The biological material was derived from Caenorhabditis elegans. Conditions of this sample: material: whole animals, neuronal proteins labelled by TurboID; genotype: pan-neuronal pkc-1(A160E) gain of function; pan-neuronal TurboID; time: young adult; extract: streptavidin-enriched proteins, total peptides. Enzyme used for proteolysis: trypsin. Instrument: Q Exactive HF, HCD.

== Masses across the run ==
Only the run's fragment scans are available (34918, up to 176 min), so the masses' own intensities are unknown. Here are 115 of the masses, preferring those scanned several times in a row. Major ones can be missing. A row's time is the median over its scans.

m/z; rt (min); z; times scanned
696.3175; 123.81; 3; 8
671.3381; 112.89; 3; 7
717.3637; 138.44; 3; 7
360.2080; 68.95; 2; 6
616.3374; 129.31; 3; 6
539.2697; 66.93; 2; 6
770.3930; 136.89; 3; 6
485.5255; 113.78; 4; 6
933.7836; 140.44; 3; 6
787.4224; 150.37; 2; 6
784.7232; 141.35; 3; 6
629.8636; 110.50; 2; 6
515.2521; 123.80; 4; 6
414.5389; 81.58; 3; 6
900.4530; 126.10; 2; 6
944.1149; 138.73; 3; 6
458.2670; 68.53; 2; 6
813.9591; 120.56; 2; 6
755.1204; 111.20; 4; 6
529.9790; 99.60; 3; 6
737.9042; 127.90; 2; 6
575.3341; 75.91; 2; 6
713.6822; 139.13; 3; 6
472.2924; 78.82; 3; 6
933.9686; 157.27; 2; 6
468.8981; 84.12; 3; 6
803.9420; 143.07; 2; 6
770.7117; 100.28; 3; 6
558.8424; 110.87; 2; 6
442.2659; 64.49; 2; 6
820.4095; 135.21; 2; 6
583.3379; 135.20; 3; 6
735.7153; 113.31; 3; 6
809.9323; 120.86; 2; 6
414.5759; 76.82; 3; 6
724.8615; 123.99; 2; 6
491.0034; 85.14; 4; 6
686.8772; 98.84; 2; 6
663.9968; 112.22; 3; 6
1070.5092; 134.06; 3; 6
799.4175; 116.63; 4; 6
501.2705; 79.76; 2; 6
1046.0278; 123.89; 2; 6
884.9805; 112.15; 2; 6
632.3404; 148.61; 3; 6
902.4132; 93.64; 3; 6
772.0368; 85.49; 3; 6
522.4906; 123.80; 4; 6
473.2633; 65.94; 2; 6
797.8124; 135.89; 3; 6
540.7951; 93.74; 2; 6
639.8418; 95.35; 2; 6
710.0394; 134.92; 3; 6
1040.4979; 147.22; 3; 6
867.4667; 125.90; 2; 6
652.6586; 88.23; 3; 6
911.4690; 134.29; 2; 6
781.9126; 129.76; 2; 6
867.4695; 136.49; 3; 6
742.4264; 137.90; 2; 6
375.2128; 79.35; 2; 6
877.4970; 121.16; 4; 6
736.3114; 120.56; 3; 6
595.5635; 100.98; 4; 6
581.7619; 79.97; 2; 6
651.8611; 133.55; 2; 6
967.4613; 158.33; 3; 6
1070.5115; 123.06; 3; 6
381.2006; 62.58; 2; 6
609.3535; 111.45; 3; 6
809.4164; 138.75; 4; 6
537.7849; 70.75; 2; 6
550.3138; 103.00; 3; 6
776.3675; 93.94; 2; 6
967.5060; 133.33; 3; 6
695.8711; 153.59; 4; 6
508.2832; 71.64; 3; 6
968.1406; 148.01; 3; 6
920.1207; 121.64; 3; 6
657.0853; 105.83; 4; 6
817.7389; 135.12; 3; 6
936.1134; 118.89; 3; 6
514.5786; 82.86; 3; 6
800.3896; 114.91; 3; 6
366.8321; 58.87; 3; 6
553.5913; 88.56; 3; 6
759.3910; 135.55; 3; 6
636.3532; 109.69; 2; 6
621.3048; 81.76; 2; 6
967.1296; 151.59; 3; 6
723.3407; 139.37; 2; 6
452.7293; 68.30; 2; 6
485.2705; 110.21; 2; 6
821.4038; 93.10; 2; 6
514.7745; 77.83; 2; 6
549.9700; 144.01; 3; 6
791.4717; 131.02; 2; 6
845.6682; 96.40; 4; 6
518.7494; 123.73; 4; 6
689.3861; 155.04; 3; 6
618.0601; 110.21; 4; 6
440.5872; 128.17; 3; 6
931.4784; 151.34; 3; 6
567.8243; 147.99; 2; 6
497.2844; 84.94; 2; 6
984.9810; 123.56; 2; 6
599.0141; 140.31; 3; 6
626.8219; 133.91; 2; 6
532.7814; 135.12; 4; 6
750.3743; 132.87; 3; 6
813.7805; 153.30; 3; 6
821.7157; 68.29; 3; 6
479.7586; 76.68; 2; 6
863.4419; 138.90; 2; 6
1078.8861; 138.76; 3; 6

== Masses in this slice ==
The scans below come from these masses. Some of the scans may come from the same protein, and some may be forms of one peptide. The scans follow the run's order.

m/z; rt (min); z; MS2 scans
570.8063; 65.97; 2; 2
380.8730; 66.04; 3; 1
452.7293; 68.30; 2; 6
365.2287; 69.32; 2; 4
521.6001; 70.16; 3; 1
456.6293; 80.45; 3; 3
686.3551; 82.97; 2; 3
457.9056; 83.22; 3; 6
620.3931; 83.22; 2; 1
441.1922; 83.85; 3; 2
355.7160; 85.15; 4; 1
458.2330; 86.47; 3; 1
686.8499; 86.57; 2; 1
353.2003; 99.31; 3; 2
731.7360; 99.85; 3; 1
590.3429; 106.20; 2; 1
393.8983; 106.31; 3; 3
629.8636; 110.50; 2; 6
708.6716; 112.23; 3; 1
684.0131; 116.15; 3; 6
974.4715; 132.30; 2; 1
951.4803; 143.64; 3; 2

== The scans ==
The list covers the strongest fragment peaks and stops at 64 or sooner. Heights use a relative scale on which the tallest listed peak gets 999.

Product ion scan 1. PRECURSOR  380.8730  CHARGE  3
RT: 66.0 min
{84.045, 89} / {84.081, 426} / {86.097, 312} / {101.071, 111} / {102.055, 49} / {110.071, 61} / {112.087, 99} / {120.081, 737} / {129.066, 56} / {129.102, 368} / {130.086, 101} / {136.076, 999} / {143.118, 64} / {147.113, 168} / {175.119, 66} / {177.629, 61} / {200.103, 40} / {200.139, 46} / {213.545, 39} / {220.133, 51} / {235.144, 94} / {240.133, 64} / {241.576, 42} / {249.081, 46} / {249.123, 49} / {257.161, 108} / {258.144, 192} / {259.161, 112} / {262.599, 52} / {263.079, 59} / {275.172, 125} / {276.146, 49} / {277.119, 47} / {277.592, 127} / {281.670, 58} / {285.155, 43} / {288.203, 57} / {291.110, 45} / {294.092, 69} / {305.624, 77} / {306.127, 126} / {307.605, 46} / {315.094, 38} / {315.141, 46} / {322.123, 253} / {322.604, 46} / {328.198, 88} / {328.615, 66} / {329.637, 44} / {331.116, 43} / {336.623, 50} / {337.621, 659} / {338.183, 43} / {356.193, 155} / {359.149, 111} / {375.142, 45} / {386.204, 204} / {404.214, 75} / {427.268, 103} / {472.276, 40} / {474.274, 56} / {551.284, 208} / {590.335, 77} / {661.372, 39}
Leading candidate: VKGAAYFEQK
P(correct): 0.99
Source protein: Large ribosomal subunit protein uL13 (rpl-13A, Q27389)
Matched peaks: 84.045 (E-18 immonium) | 84.081 (K-17 immonium) | 101.071 (Q immonium) | 102.055 (E immonium) | 120.081 (F immonium) | 129.102 (y1-18) | 130.086 (y1-17) | 136.076 (Y immonium) | 147.113 (y1) | 200.103 (GAA internal) | 257.161 (y2-18) | 258.144 (y2-17) | 275.172 (y2) | 276.146 (y4^2) | 328.198 (KGAA internal) | 386.204 (y3-18) | 404.214 (y3) | 427.268 (b5) | 551.284 (y4) | 590.335 (b6)

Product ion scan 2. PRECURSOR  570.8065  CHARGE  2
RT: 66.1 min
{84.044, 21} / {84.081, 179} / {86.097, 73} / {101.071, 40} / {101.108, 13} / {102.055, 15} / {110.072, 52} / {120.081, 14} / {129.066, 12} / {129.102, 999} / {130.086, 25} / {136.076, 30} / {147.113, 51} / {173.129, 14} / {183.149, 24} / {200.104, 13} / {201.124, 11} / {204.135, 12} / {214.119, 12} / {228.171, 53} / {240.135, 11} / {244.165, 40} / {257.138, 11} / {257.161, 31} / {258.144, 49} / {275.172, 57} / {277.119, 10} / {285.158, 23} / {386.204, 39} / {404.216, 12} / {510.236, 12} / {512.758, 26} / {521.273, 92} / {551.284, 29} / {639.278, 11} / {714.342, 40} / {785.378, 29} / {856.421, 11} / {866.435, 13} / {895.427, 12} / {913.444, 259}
Same neutral mass as scan 1, in a different charge state and at about the same time. Recurring here: that scan's y1, y2, y3 and y4.
Leading candidate: VKGAAYFEQK
P(correct): 0.99
Source protein: Large ribosomal subunit protein uL13 (rpl-13A, Q27389)
Matched peaks: 84.044 (E-18 immonium) | 84.081 (K-17 immonium) | 101.071 (Q immonium) | 101.108 (K immonium) | 102.055 (E immonium) | 120.081 (F immonium) | 129.102 (y1-18) | 130.086 (y1-17) | 136.076 (Y immonium) | 147.113 (y1) | 200.104 (GAA internal) | 228.171 (b2) | 257.161 (y2-18) | 258.144 (y2-17) | 275.172 (y2) | 386.204 (y3-18) | 404.216 (y3) | 512.758 (y9-17^2) | 521.273 (y9^2) | 551.284 (y4) | 714.342 (y5) | 785.378 (y6) | 856.421 (y7) | 866.435 (b8) | 895.427 (y8-18) | 913.444 (y8)

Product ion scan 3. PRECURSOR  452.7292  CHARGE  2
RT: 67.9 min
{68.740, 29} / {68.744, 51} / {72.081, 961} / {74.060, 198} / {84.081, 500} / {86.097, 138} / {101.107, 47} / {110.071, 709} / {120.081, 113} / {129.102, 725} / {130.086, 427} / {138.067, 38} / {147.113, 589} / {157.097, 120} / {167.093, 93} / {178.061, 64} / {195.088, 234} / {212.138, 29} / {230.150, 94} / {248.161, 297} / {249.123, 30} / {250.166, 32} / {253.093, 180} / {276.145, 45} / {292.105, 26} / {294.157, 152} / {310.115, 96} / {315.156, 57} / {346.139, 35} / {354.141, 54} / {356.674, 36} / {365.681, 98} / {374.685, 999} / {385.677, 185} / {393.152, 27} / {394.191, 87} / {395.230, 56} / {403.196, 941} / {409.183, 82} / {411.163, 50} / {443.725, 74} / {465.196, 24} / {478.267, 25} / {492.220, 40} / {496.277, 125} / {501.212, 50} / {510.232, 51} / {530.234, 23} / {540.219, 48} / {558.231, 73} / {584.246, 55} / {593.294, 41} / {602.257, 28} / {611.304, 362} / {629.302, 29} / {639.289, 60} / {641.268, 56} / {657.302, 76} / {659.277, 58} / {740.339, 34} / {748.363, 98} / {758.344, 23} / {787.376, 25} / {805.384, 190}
Leading candidate: DHEKFTK
P(correct): 0.85
Source protein: ShKT domain-containing protein (CELE_M153.3, Q21546)
Matched peaks: 74.060 (T immonium) | 84.081 (K-17 immonium) | 101.107 (K immonium) | 110.071 (H immonium) | 120.081 (F immonium) | 129.102 (y1-18) | 130.086 (y1-17) | 147.113 (y1) | 230.150 (y2-18) | 248.161 (y2) | 253.093 (b2) | 354.141 (a3) | 395.230 (y3) | 443.725 (precursor-18^2) | 492.220 (b4-18) | 510.232 (b4) | 629.302 (a5) | 639.289 (b5-18) | 657.302 (b5) | 740.339 (b6-18) | 758.344 (b6)

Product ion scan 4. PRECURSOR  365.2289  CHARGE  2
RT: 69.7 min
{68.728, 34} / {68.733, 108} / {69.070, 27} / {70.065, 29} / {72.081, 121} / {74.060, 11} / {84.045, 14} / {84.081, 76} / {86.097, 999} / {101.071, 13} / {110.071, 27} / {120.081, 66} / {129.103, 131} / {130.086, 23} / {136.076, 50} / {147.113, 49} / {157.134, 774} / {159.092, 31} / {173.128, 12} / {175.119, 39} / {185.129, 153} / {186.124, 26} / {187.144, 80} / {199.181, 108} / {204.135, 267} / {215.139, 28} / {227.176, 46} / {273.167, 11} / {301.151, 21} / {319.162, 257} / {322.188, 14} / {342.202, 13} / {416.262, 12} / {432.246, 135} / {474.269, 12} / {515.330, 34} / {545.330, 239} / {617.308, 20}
Leading candidate: AIIIDGK
P(correct): 0.85
Source protein: Large ribosomal subunit protein uL13 (rpl-13A, Q27389)
Matched peaks: 84.081 (K-17 immonium) | 86.097 (L/I immonium) | 129.103 (y1-18) | 130.086 (y1-17) | 147.113 (y1) | 157.134 (a2) | 185.129 (b2) | 186.124 (y2-18) | 199.181 (II-28 internal) | 204.135 (y2) | 227.176 (II internal) | 273.167 (y5^2) | 301.151 (y3-18) | 319.162 (y3) | 342.202 (IID internal) | 432.246 (y4) | 545.330 (y5)

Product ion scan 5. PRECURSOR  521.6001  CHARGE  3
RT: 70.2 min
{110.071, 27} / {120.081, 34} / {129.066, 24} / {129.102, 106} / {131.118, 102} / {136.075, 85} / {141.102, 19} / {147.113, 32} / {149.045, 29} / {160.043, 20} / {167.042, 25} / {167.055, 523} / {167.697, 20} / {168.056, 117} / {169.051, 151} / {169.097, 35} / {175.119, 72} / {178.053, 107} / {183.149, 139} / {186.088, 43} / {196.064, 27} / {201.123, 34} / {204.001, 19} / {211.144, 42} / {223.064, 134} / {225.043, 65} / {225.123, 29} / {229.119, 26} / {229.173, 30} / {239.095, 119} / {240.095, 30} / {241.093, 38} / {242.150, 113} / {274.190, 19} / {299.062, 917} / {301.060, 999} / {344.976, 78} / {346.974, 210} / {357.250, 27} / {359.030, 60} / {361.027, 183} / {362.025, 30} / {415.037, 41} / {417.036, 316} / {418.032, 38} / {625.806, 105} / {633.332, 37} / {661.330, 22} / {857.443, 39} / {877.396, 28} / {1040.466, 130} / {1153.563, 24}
Leading candidate: LQAPIYEDSKNER
P(correct): 0.90
Source protein: DRBM domain-containing protein (rde-4, G5EBF5)
Matched peaks: 136.075 (Y immonium) | 175.119 (y1) | 225.123 (b2-17) | 242.150 (b2) | 625.806 (y10^2) | 633.332 (y5) | 661.330 (y11^2) | 877.396 (y7) | 1040.466 (y8)

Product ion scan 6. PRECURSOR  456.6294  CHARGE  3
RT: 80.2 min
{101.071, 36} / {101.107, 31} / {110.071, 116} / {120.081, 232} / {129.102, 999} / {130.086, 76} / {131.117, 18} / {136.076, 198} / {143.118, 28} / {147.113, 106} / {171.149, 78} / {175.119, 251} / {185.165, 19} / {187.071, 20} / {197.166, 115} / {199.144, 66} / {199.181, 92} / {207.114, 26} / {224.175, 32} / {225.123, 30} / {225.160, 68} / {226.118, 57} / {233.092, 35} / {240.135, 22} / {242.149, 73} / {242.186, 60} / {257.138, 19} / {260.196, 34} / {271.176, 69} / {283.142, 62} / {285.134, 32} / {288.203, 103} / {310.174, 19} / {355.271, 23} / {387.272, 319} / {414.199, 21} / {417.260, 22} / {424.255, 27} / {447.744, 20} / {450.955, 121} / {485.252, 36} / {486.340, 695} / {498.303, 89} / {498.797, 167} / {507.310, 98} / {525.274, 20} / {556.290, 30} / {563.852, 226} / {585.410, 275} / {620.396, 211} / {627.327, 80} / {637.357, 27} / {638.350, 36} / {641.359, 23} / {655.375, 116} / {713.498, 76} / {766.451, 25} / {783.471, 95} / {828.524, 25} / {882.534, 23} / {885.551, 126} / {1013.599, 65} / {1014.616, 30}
Leading candidate: KLLQGDKVVVLR
P(correct): 0.99
Source protein: Large ribosomal subunit protein uL13 (rpl-13A, Q27389)
Matched peaks: 101.071 (Q immonium) | 101.107 (a1) | 171.149 (VV-28 internal) | 175.119 (y1) | 199.144 (VV internal) | 224.175 (b2-18) | 225.160 (b2-17) | 242.149 (LQ internal) | 242.186 (b2) | 271.176 (y2-17) | 288.203 (y2) | 355.271 (b3) | 387.272 (y3) | 414.199 (LQGD internal) | 450.955 (precursor-17^3) | 486.340 (y4) | 498.303 (y9-18^2) | 498.797 (y9-17^2) | 507.310 (y9^2) | 563.852 (y10^2) | 585.410 (y5) | 620.396 (y11^2) | 638.350 (b6-17) | 655.375 (b6) | 713.498 (y6) | 766.451 (b7-17) | 783.471 (b7) | 828.524 (y7) | 882.534 (b8) | 885.551 (y8)

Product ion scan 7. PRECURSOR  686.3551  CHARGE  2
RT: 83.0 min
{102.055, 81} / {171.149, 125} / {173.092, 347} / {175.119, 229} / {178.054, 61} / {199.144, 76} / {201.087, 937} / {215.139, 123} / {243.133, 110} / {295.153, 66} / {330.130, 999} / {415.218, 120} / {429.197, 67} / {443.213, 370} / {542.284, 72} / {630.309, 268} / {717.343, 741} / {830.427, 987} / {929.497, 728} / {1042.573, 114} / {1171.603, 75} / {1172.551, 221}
Leading candidate: AEEIVISGNFHR
P(correct): 0.99
Source protein: Large ribosomal subunit protein uL13 (rpl-13A, Q27389)
Matched peaks: 102.055 (E immonium) | 173.092 (a2) | 175.119 (y1) | 201.087 (b2) | 215.139 (EI-28 internal) | 243.133 (EI internal) | 295.153 (y2-17) | 330.130 (b3) | 415.218 (a4) | 443.213 (b4) | 542.284 (b5) | 630.309 (y5) | 717.343 (y6) | 830.427 (y7) | 929.497 (y8) | 1042.573 (y9)

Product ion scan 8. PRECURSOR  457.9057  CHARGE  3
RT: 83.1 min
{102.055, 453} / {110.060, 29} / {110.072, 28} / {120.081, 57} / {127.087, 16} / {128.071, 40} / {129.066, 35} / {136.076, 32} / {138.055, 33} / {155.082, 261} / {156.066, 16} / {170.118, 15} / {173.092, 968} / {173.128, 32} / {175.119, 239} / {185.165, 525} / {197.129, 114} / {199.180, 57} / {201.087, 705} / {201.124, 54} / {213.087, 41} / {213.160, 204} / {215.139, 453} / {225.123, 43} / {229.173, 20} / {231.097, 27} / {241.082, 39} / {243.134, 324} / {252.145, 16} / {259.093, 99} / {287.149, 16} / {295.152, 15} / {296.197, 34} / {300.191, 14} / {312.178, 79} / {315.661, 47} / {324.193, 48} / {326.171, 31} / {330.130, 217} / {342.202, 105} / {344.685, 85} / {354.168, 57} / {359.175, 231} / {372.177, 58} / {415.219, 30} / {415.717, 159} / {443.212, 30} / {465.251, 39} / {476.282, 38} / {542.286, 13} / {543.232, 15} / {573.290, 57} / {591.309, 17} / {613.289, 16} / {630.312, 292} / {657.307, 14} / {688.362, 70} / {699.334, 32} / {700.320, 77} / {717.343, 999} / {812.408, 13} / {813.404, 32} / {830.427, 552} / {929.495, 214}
Same neutral mass as scan 7, in a different charge state and at about the same time. Shared peaks include scan 7's b3, b4, b5, y1, y5, y6, y7 and y8.
Leading candidate: AEEIVISGNFHR
P(correct): 0.99
Source protein: Large ribosomal subunit protein uL13 (rpl-13A, Q27389)
Matched peaks: 102.055 (E immonium) | 110.072 (H immonium) | 120.081 (F immonium) | 173.092 (a2) | 173.128 (IS-28 internal) | 175.119 (y1) | 185.165 (IV-28 internal) | 201.087 (b2) | 201.124 (IS internal) | 213.160 (IV internal) | 215.139 (EI-28 internal) | 225.123 (EI-18 internal) | 231.097 (EE-28 internal) | 241.082 (EE-18 internal) | 243.134 (EI internal) | 259.093 (EE internal) | 287.149 (y4^2) | 295.152 (y2-17) | 300.191 (VIS internal) | 312.178 (y2) | 315.661 (y5^2) | 324.193 (EIV-18 internal) | 330.130 (b3) | 342.202 (EIV internal) | 354.168 (EEI-18 internal) | 359.175 (y6^2) | 372.177 (EEI internal) | 415.219 (a4) | 415.717 (y7^2) | 443.212 (b4) | 465.251 (y8^2) | 542.286 (b5) | 573.290 (y4) | 613.289 (y5-17) | 630.312 (y5) | 699.334 (y6-18) | 700.320 (y6-17) | 717.343 (y6) | 813.404 (y7-17) | 830.427 (y7) | 929.495 (y8)

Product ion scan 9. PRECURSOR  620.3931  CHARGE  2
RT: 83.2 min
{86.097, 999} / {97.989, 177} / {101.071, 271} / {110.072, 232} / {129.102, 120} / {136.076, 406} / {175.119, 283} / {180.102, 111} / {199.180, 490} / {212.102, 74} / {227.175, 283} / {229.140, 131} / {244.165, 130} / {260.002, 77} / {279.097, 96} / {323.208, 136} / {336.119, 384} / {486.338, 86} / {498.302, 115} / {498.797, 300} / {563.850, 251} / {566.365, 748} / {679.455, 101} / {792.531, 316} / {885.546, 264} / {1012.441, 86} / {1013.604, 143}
Compared with scan 6, the neutral mass is about 128.09 Da lighter. Recurring here: that scan's y1, y4, y8 and y10^2. Moved by the same mass: scan 6's b3 to 227.175 (b2 here).
Leading candidate: LLQGDKVVVLR
P(correct): 0.99
Source protein: Large ribosomal subunit protein uL13 (rpl-13A, Q27389)
Matched peaks: 86.097 (L/I immonium) | 101.071 (Q immonium) | 175.119 (y1) | 199.180 (a2) | 227.175 (b2) | 486.338 (y4) | 498.302 (y9-18^2) | 498.797 (y9-17^2) | 563.850 (y10^2) | 885.546 (y8) | 1013.604 (y9)

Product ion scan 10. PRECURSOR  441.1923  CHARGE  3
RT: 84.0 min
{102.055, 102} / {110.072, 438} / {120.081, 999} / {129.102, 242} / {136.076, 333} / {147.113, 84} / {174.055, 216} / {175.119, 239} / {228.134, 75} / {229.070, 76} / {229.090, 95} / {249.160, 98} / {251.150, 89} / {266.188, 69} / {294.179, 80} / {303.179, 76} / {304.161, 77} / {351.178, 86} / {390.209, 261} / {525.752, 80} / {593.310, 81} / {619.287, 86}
Leading candidate: no confident match

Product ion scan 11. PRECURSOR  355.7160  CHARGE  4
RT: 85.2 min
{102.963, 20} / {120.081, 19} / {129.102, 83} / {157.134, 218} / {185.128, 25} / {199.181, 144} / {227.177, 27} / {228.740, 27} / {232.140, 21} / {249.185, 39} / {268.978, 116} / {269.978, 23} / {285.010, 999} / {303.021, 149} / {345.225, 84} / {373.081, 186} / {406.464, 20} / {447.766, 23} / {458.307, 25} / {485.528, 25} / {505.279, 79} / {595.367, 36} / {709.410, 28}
Leading candidate: AIIIDGKNHLLGR
P(correct): 0.99
Source protein: Large ribosomal subunit protein uL13 (rpl-13A, Q27389)
Matched peaks: 157.134 (a2) | 185.128 (b2) | 232.140 (y2) | 345.225 (y3) | 447.766 (y8^2) | 458.307 (y4) | 505.279 (y9^2) | 595.367 (y5) | 709.410 (y6)

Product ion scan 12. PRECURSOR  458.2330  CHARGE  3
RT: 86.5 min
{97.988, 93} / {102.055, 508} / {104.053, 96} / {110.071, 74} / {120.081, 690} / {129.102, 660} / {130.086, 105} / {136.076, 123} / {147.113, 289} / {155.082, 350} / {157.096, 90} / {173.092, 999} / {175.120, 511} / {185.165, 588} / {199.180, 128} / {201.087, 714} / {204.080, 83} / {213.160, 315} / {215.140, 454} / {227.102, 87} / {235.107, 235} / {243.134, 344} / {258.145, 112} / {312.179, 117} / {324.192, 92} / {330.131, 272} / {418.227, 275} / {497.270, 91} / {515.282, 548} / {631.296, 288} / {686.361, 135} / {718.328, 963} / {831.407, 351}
Against scan 7, the neutral mass is about 0.98 Da heavier. Recurring here: scan 7's b2, b3 and y1. Moved by the same mass: that scan's y5 to 631.296, y6 to 718.328, y7 to 831.407.
Leading candidate: AEEIVISGN[+0.9840]FHR
P(correct): 0.95
Source protein: Large ribosomal subunit protein uL13 (rpl-13A, Q27389)
Matched peaks: 102.055 (E immonium) | 110.071 (H immonium) | 120.081 (F immonium) | 173.092 (a2) | 175.120 (y1) | 185.165 (IV-28 internal) | 201.087 (b2) | 213.160 (IV internal) | 215.140 (EI-28 internal) | 243.134 (EI internal) | 258.145 (ISG internal) | 312.179 (y2) | 330.131 (b3) | 631.296 (y5) | 718.328 (y6) | 831.407 (y7)

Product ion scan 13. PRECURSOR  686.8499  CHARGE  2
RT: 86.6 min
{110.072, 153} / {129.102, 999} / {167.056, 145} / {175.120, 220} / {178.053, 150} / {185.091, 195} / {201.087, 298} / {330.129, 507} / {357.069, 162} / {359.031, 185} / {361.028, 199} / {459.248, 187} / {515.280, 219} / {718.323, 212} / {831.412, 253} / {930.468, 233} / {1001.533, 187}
The same neutral mass as scan 12, in a different charge state and at about the same time. The peaks in common include that scan's b2, b3, y1, y6 and y7.
Leading candidate: AEEIVISGN[+0.9840]FHR
P(correct): 0.90
Source protein: Large ribosomal subunit protein uL13 (rpl-13A, Q27389)
Matched peaks: 110.072 (H immonium) | 175.120 (y1) | 201.087 (b2) | 330.129 (b3) | 459.248 (y3) | 718.323 (y6) | 831.412 (y7)

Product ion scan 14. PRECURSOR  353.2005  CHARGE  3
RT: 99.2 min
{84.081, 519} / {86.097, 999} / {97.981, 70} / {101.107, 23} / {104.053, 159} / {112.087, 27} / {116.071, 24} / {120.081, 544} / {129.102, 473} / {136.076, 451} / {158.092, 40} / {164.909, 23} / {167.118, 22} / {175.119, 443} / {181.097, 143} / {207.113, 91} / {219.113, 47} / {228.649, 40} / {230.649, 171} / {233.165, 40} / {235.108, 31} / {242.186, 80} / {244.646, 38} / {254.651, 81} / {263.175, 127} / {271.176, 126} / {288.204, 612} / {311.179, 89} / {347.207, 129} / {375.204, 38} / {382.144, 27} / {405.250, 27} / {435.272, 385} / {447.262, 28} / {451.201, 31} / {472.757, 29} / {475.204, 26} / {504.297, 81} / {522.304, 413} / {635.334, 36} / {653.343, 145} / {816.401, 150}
Leading candidate: LKYMSFLR
P(correct): 0.99
Source protein: Large ribosomal subunit protein uL13 (rpl-13A, Q27389)
Matched peaks: 84.081 (K-17 immonium) | 86.097 (L/I immonium) | 101.107 (K immonium) | 104.053 (M immonium) | 112.087 (R-17 immonium) | 120.081 (F immonium) | 136.076 (Y immonium) | 158.092 (y1-17) | 175.119 (y1) | 207.113 (SF-28 internal) | 235.108 (SF internal) | 242.186 (b2) | 271.176 (y2-17) | 288.204 (y2) | 382.144 (YMS internal) | 405.250 (b3) | 435.272 (y3) | 472.757 (y7^2) | 504.297 (y4-18) | 522.304 (y4) | 635.334 (y5-18) | 653.343 (y5) | 816.401 (y6)

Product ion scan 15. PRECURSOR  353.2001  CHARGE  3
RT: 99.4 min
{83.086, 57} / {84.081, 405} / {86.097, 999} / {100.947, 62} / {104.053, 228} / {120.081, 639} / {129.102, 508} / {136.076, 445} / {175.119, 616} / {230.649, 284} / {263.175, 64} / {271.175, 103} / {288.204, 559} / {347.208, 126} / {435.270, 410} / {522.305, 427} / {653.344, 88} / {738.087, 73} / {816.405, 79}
The same precursor as scan 14 and at about the same time. The peaks in common include that scan's y1, y2, y3, y4, y5 and y6.
Leading candidate: LKYMSFLR
P(correct): 0.98
Source protein: Large ribosomal subunit protein uL13 (rpl-13A, Q27389)
Matched peaks: 84.081 (K-17 immonium) | 86.097 (L/I immonium) | 104.053 (M immonium) | 120.081 (F immonium) | 136.076 (Y immonium) | 175.119 (y1) | 271.175 (y2-17) | 288.204 (y2) | 435.270 (y3) | 522.305 (y4) | 653.344 (y5) | 816.405 (y6)

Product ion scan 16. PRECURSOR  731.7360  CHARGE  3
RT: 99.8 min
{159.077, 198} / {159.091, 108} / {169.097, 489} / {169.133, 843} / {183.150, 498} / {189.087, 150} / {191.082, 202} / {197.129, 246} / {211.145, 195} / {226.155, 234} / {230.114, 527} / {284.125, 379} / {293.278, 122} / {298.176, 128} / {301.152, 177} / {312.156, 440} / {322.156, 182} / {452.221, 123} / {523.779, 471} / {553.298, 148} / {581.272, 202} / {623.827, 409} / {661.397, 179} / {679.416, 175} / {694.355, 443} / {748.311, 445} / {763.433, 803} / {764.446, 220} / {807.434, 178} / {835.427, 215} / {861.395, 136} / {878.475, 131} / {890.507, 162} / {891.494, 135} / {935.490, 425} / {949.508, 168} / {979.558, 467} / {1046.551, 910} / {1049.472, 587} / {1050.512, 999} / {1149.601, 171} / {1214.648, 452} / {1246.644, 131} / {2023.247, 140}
Leading candidate: SAAAPKPVVSAPAPADPLSTAFK
P(correct): 0.90
Source protein: CUE domain-containing protein (CELE_Y71F9AL.9, Q9N4I3)
Matched peaks: 159.077 (b2) | 230.114 (b3) | 284.125 (PAD internal) | 298.176 (PLS internal) | 301.152 (b4) | 523.779 (y10^2) | 553.298 (y5) | 763.433 (y7) | 878.475 (y8) | 890.507 (b10-18) | 891.494 (b10-17) | 949.508 (y9) | 979.558 (b11) | 1046.551 (y10) | 1214.648 (y12)

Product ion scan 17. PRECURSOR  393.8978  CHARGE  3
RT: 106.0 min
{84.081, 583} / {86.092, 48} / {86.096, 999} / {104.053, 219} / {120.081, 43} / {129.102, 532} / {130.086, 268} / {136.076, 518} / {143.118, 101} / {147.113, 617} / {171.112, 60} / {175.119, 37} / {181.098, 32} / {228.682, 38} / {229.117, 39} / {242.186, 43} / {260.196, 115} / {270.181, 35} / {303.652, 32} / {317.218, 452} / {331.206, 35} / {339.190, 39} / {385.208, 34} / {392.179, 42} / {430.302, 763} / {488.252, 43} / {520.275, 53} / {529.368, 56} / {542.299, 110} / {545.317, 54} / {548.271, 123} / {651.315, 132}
Leading candidate: MKLDYVLGLK
P(correct): 0.99
Source protein: Small ribosomal subunit protein uS4 (rps-9, Q20228)
Matched peaks: 84.081 (K-17 immonium) | 86.096 (L/I immonium) | 104.053 (M immonium) | 129.102 (y1-18) | 130.086 (y1-17) | 136.076 (Y immonium) | 143.118 (LG-28 internal) | 147.113 (y1) | 171.112 (LG internal) | 229.117 (LD internal) | 242.186 (y2-18) | 260.196 (y2) | 270.181 (VLG internal) | 317.218 (y3) | 392.179 (LDY internal) | 430.302 (y4) | 488.252 (b4) | 520.275 (KLDY internal) | 529.368 (y5) | 651.315 (b5)

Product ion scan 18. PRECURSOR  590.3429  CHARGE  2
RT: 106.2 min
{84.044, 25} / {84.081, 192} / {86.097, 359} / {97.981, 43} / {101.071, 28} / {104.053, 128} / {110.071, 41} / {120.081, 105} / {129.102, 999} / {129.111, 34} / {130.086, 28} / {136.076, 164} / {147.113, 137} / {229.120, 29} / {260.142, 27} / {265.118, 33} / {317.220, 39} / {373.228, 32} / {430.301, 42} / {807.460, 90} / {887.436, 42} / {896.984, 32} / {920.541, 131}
The same neutral mass as scan 17, at another charge and at about the same time. The peaks in common include that scan's y1, y3 and y4.
Leading candidate: MKLDYVLGLK
P(correct): 0.99
Source protein: Small ribosomal subunit protein uS4 (rps-9, Q20228)
Matched peaks: 84.081 (K-17 immonium) | 86.097 (L/I immonium) | 104.053 (M immonium) | 129.102 (y1-18) | 130.086 (y1-17) | 136.076 (Y immonium) | 147.113 (y1) | 229.120 (LD internal) | 260.142 (b2) | 317.220 (y3) | 373.228 (b3) | 430.301 (y4) | 807.460 (y7) | 920.541 (y8)

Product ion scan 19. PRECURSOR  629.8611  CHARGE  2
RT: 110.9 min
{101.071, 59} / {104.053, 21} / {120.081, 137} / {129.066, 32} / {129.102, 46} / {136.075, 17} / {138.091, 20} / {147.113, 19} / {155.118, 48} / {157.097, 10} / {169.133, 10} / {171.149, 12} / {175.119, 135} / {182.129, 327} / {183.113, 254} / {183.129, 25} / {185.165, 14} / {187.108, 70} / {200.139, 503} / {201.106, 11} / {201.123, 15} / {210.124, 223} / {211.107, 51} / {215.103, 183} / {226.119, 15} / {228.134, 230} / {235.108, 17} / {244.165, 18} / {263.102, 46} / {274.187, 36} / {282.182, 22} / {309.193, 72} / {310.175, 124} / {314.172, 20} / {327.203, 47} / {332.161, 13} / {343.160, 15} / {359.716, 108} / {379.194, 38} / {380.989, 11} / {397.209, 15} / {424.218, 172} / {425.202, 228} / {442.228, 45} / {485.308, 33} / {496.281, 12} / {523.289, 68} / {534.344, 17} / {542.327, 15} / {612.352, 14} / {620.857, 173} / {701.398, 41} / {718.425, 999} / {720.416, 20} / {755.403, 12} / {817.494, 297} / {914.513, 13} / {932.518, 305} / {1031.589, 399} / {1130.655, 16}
Leading candidate: QVVDVPSFIVR
P(correct): 0.99
Source protein: Small ribosomal subunit protein uS4 (rps-9, Q20228)
Matched peaks: 101.071 (a1) | 120.081 (F immonium) | 175.119 (y1) | 187.108 (VD-28 internal) | 200.139 (a2) | 210.124 (b2-18) | 211.107 (b2-17) | 215.103 (VD internal) | 228.134 (b2) | 235.108 (SF internal) | 274.187 (y2) | 309.193 (b3-18) | 310.175 (b3-17) | 314.172 (VVD internal) | 327.203 (b3) | 332.161 (PSF internal) | 359.716 (y6^2) | 424.218 (b4-18) | 425.202 (b4-17) | 442.228 (b4) | 523.289 (b5-18) | 534.344 (y4) | 620.857 (precursor-18^2) | 701.398 (y6-17) | 718.425 (y6) | 817.494 (y7) | 914.513 (y8-18) | 932.518 (y8) | 1031.589 (y9) | 1130.655 (y10)

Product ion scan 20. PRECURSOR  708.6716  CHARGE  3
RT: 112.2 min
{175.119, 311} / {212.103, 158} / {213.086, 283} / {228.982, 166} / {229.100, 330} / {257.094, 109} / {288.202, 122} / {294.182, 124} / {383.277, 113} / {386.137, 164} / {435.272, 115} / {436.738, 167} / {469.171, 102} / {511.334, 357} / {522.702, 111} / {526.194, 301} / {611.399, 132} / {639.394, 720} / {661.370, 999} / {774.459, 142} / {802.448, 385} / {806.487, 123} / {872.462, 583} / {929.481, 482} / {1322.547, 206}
Leading candidate: RILQQYPDQC[+57.0215]SFYMFK
P(correct): 0.90
Source protein: Lipid droplet localized protein (ldp-1, Q9GZE9)
Matched peaks: 294.182 (y2) | 383.277 (b3) | 511.334 (b4) | 611.399 (a5) | 639.394 (b5) | 774.459 (a6) | 802.448 (b6) | 1322.547 (y10)

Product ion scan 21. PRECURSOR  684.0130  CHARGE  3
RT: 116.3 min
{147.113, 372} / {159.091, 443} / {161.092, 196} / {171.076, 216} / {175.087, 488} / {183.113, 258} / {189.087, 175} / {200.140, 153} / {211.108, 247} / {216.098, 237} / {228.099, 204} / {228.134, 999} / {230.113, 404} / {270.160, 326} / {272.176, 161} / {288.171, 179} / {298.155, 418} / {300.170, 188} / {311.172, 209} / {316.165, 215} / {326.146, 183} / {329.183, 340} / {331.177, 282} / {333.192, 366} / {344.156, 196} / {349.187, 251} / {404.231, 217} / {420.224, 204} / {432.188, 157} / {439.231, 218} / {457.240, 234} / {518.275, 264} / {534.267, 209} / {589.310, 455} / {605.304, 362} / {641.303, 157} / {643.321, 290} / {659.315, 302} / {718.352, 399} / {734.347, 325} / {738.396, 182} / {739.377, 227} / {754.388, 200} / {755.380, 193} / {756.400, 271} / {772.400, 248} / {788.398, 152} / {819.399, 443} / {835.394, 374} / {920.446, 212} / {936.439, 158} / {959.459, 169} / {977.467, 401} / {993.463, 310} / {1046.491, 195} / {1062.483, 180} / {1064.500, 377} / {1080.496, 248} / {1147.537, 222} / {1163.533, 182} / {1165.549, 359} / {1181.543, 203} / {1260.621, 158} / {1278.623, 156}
Leading candidate: unassigned

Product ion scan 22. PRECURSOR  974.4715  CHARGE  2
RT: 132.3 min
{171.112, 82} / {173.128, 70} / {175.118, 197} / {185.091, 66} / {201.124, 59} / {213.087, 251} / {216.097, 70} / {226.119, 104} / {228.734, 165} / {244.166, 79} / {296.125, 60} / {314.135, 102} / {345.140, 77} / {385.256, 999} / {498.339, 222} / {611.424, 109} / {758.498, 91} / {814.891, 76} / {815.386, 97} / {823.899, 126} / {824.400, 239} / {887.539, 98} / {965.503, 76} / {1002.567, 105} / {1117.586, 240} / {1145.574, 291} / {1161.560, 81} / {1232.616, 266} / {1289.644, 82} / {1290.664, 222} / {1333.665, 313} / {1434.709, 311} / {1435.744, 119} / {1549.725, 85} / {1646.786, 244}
Leading candidate: LGMPDTTDDDEFLLPIR
P(correct): 0.99
Source protein: Protein CLASP-3 (cls-3, Q03609)
Matched peaks: 171.112 (b2) | 175.118 (y1) | 185.091 (PD-28 internal) | 213.087 (PD internal) | 296.125 (PDT-18 internal) | 314.135 (PDT internal) | 385.256 (y3) | 498.339 (y4) | 611.424 (y5) | 758.498 (y6) | 814.891 (y14-18^2) | 815.386 (y14-17^2) | 823.899 (y14^2) | 824.400 (y14^2 M+1) | 887.539 (y7) | 1002.567 (y8) | 1117.586 (y9) | 1232.616 (y10) | 1333.665 (y11) | 1434.709 (y12) | 1549.725 (y13) | 1646.786 (y14)

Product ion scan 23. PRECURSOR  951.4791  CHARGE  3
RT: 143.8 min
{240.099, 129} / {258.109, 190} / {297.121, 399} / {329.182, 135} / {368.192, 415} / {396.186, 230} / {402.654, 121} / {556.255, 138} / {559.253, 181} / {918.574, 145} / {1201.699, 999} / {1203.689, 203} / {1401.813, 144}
Leading candidate: EQGVYVVSAC[+57.0215]GWDSIPADLGVNFLKK
P(correct): 0.60
Source protein: Lipid droplet localized protein (ldp-1, Q9GZE9), if the peptide is right
Matched peaks: 240.099 (b2-18) | 258.109 (b2) | 297.121 (b3-18) | 396.186 (b4-18) | 559.253 (b5-18) | 918.574 (y8) | 1201.699 (y11) | 1401.813 (y13)

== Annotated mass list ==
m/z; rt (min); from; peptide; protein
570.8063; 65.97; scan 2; VKGAAYFEQK; rpl-13A
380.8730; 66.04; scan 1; VKGAAYFEQK; rpl-13A
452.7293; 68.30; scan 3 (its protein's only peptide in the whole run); DHEKFTK; ShKT domain-containing protein (Q21546) (rests on one peptide)
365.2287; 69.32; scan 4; AIIIDGK; rpl-13A
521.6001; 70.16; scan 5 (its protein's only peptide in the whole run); LQAPIYEDSKNER; rde-4 (rests on one peptide)
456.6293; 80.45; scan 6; KLLQGDKVVVLR; rpl-13A
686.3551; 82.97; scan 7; AEEIVISGNFHR; rpl-13A
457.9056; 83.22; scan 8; AEEIVISGNFHR; rpl-13A
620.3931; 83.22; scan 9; LLQGDKVVVLR; rpl-13A
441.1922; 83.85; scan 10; no label; -
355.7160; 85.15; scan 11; AIIIDGKNHLLGR; rpl-13A
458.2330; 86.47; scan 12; AEEIVISGN[+0.9840]FHR; rpl-13A
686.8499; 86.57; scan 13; AEEIVISGN[+0.9840]FHR; rpl-13A
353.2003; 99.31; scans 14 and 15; LKYMSFLR; rpl-13A
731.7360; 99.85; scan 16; SAAAPKPVVSAPAPADPLSTAFK; CUE domain-containing protein (Q9N4I3)
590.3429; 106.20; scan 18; MKLDYVLGLK; rps-9
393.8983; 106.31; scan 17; MKLDYVLGLK; rps-9
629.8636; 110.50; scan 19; QVVDVPSFIVR; rps-9
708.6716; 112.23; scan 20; RILQQYPDQC[+57.0215]SFYMFK; ldp-1
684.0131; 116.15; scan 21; no label; -
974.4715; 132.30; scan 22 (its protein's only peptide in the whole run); LGMPDTTDDDEFLLPIR; cls-3 (rests on one peptide)
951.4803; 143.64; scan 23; EQGVYVVSAC[+57.0215]GWDSIPADLGVNFLKK (uncertain); ldp-1, if the peptide is right

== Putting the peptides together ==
- Scans 1, 2, 4, 6, 7, 8, 9, 11, 12, 13, 14 and 15: 7 peptides of Large ribosomal subunit protein uL13 (rpl-13A, Q27389). These scans cover residues 7-19, 27-50, 53-60 and 162-171 of its 202 residues.
- Scans 17, 18 and 19: 2 peptides of Small ribosomal subunit protein uS4 (rps-9, Q20228). These scans cover residues 91-100 and 139-149 of its 189 residues.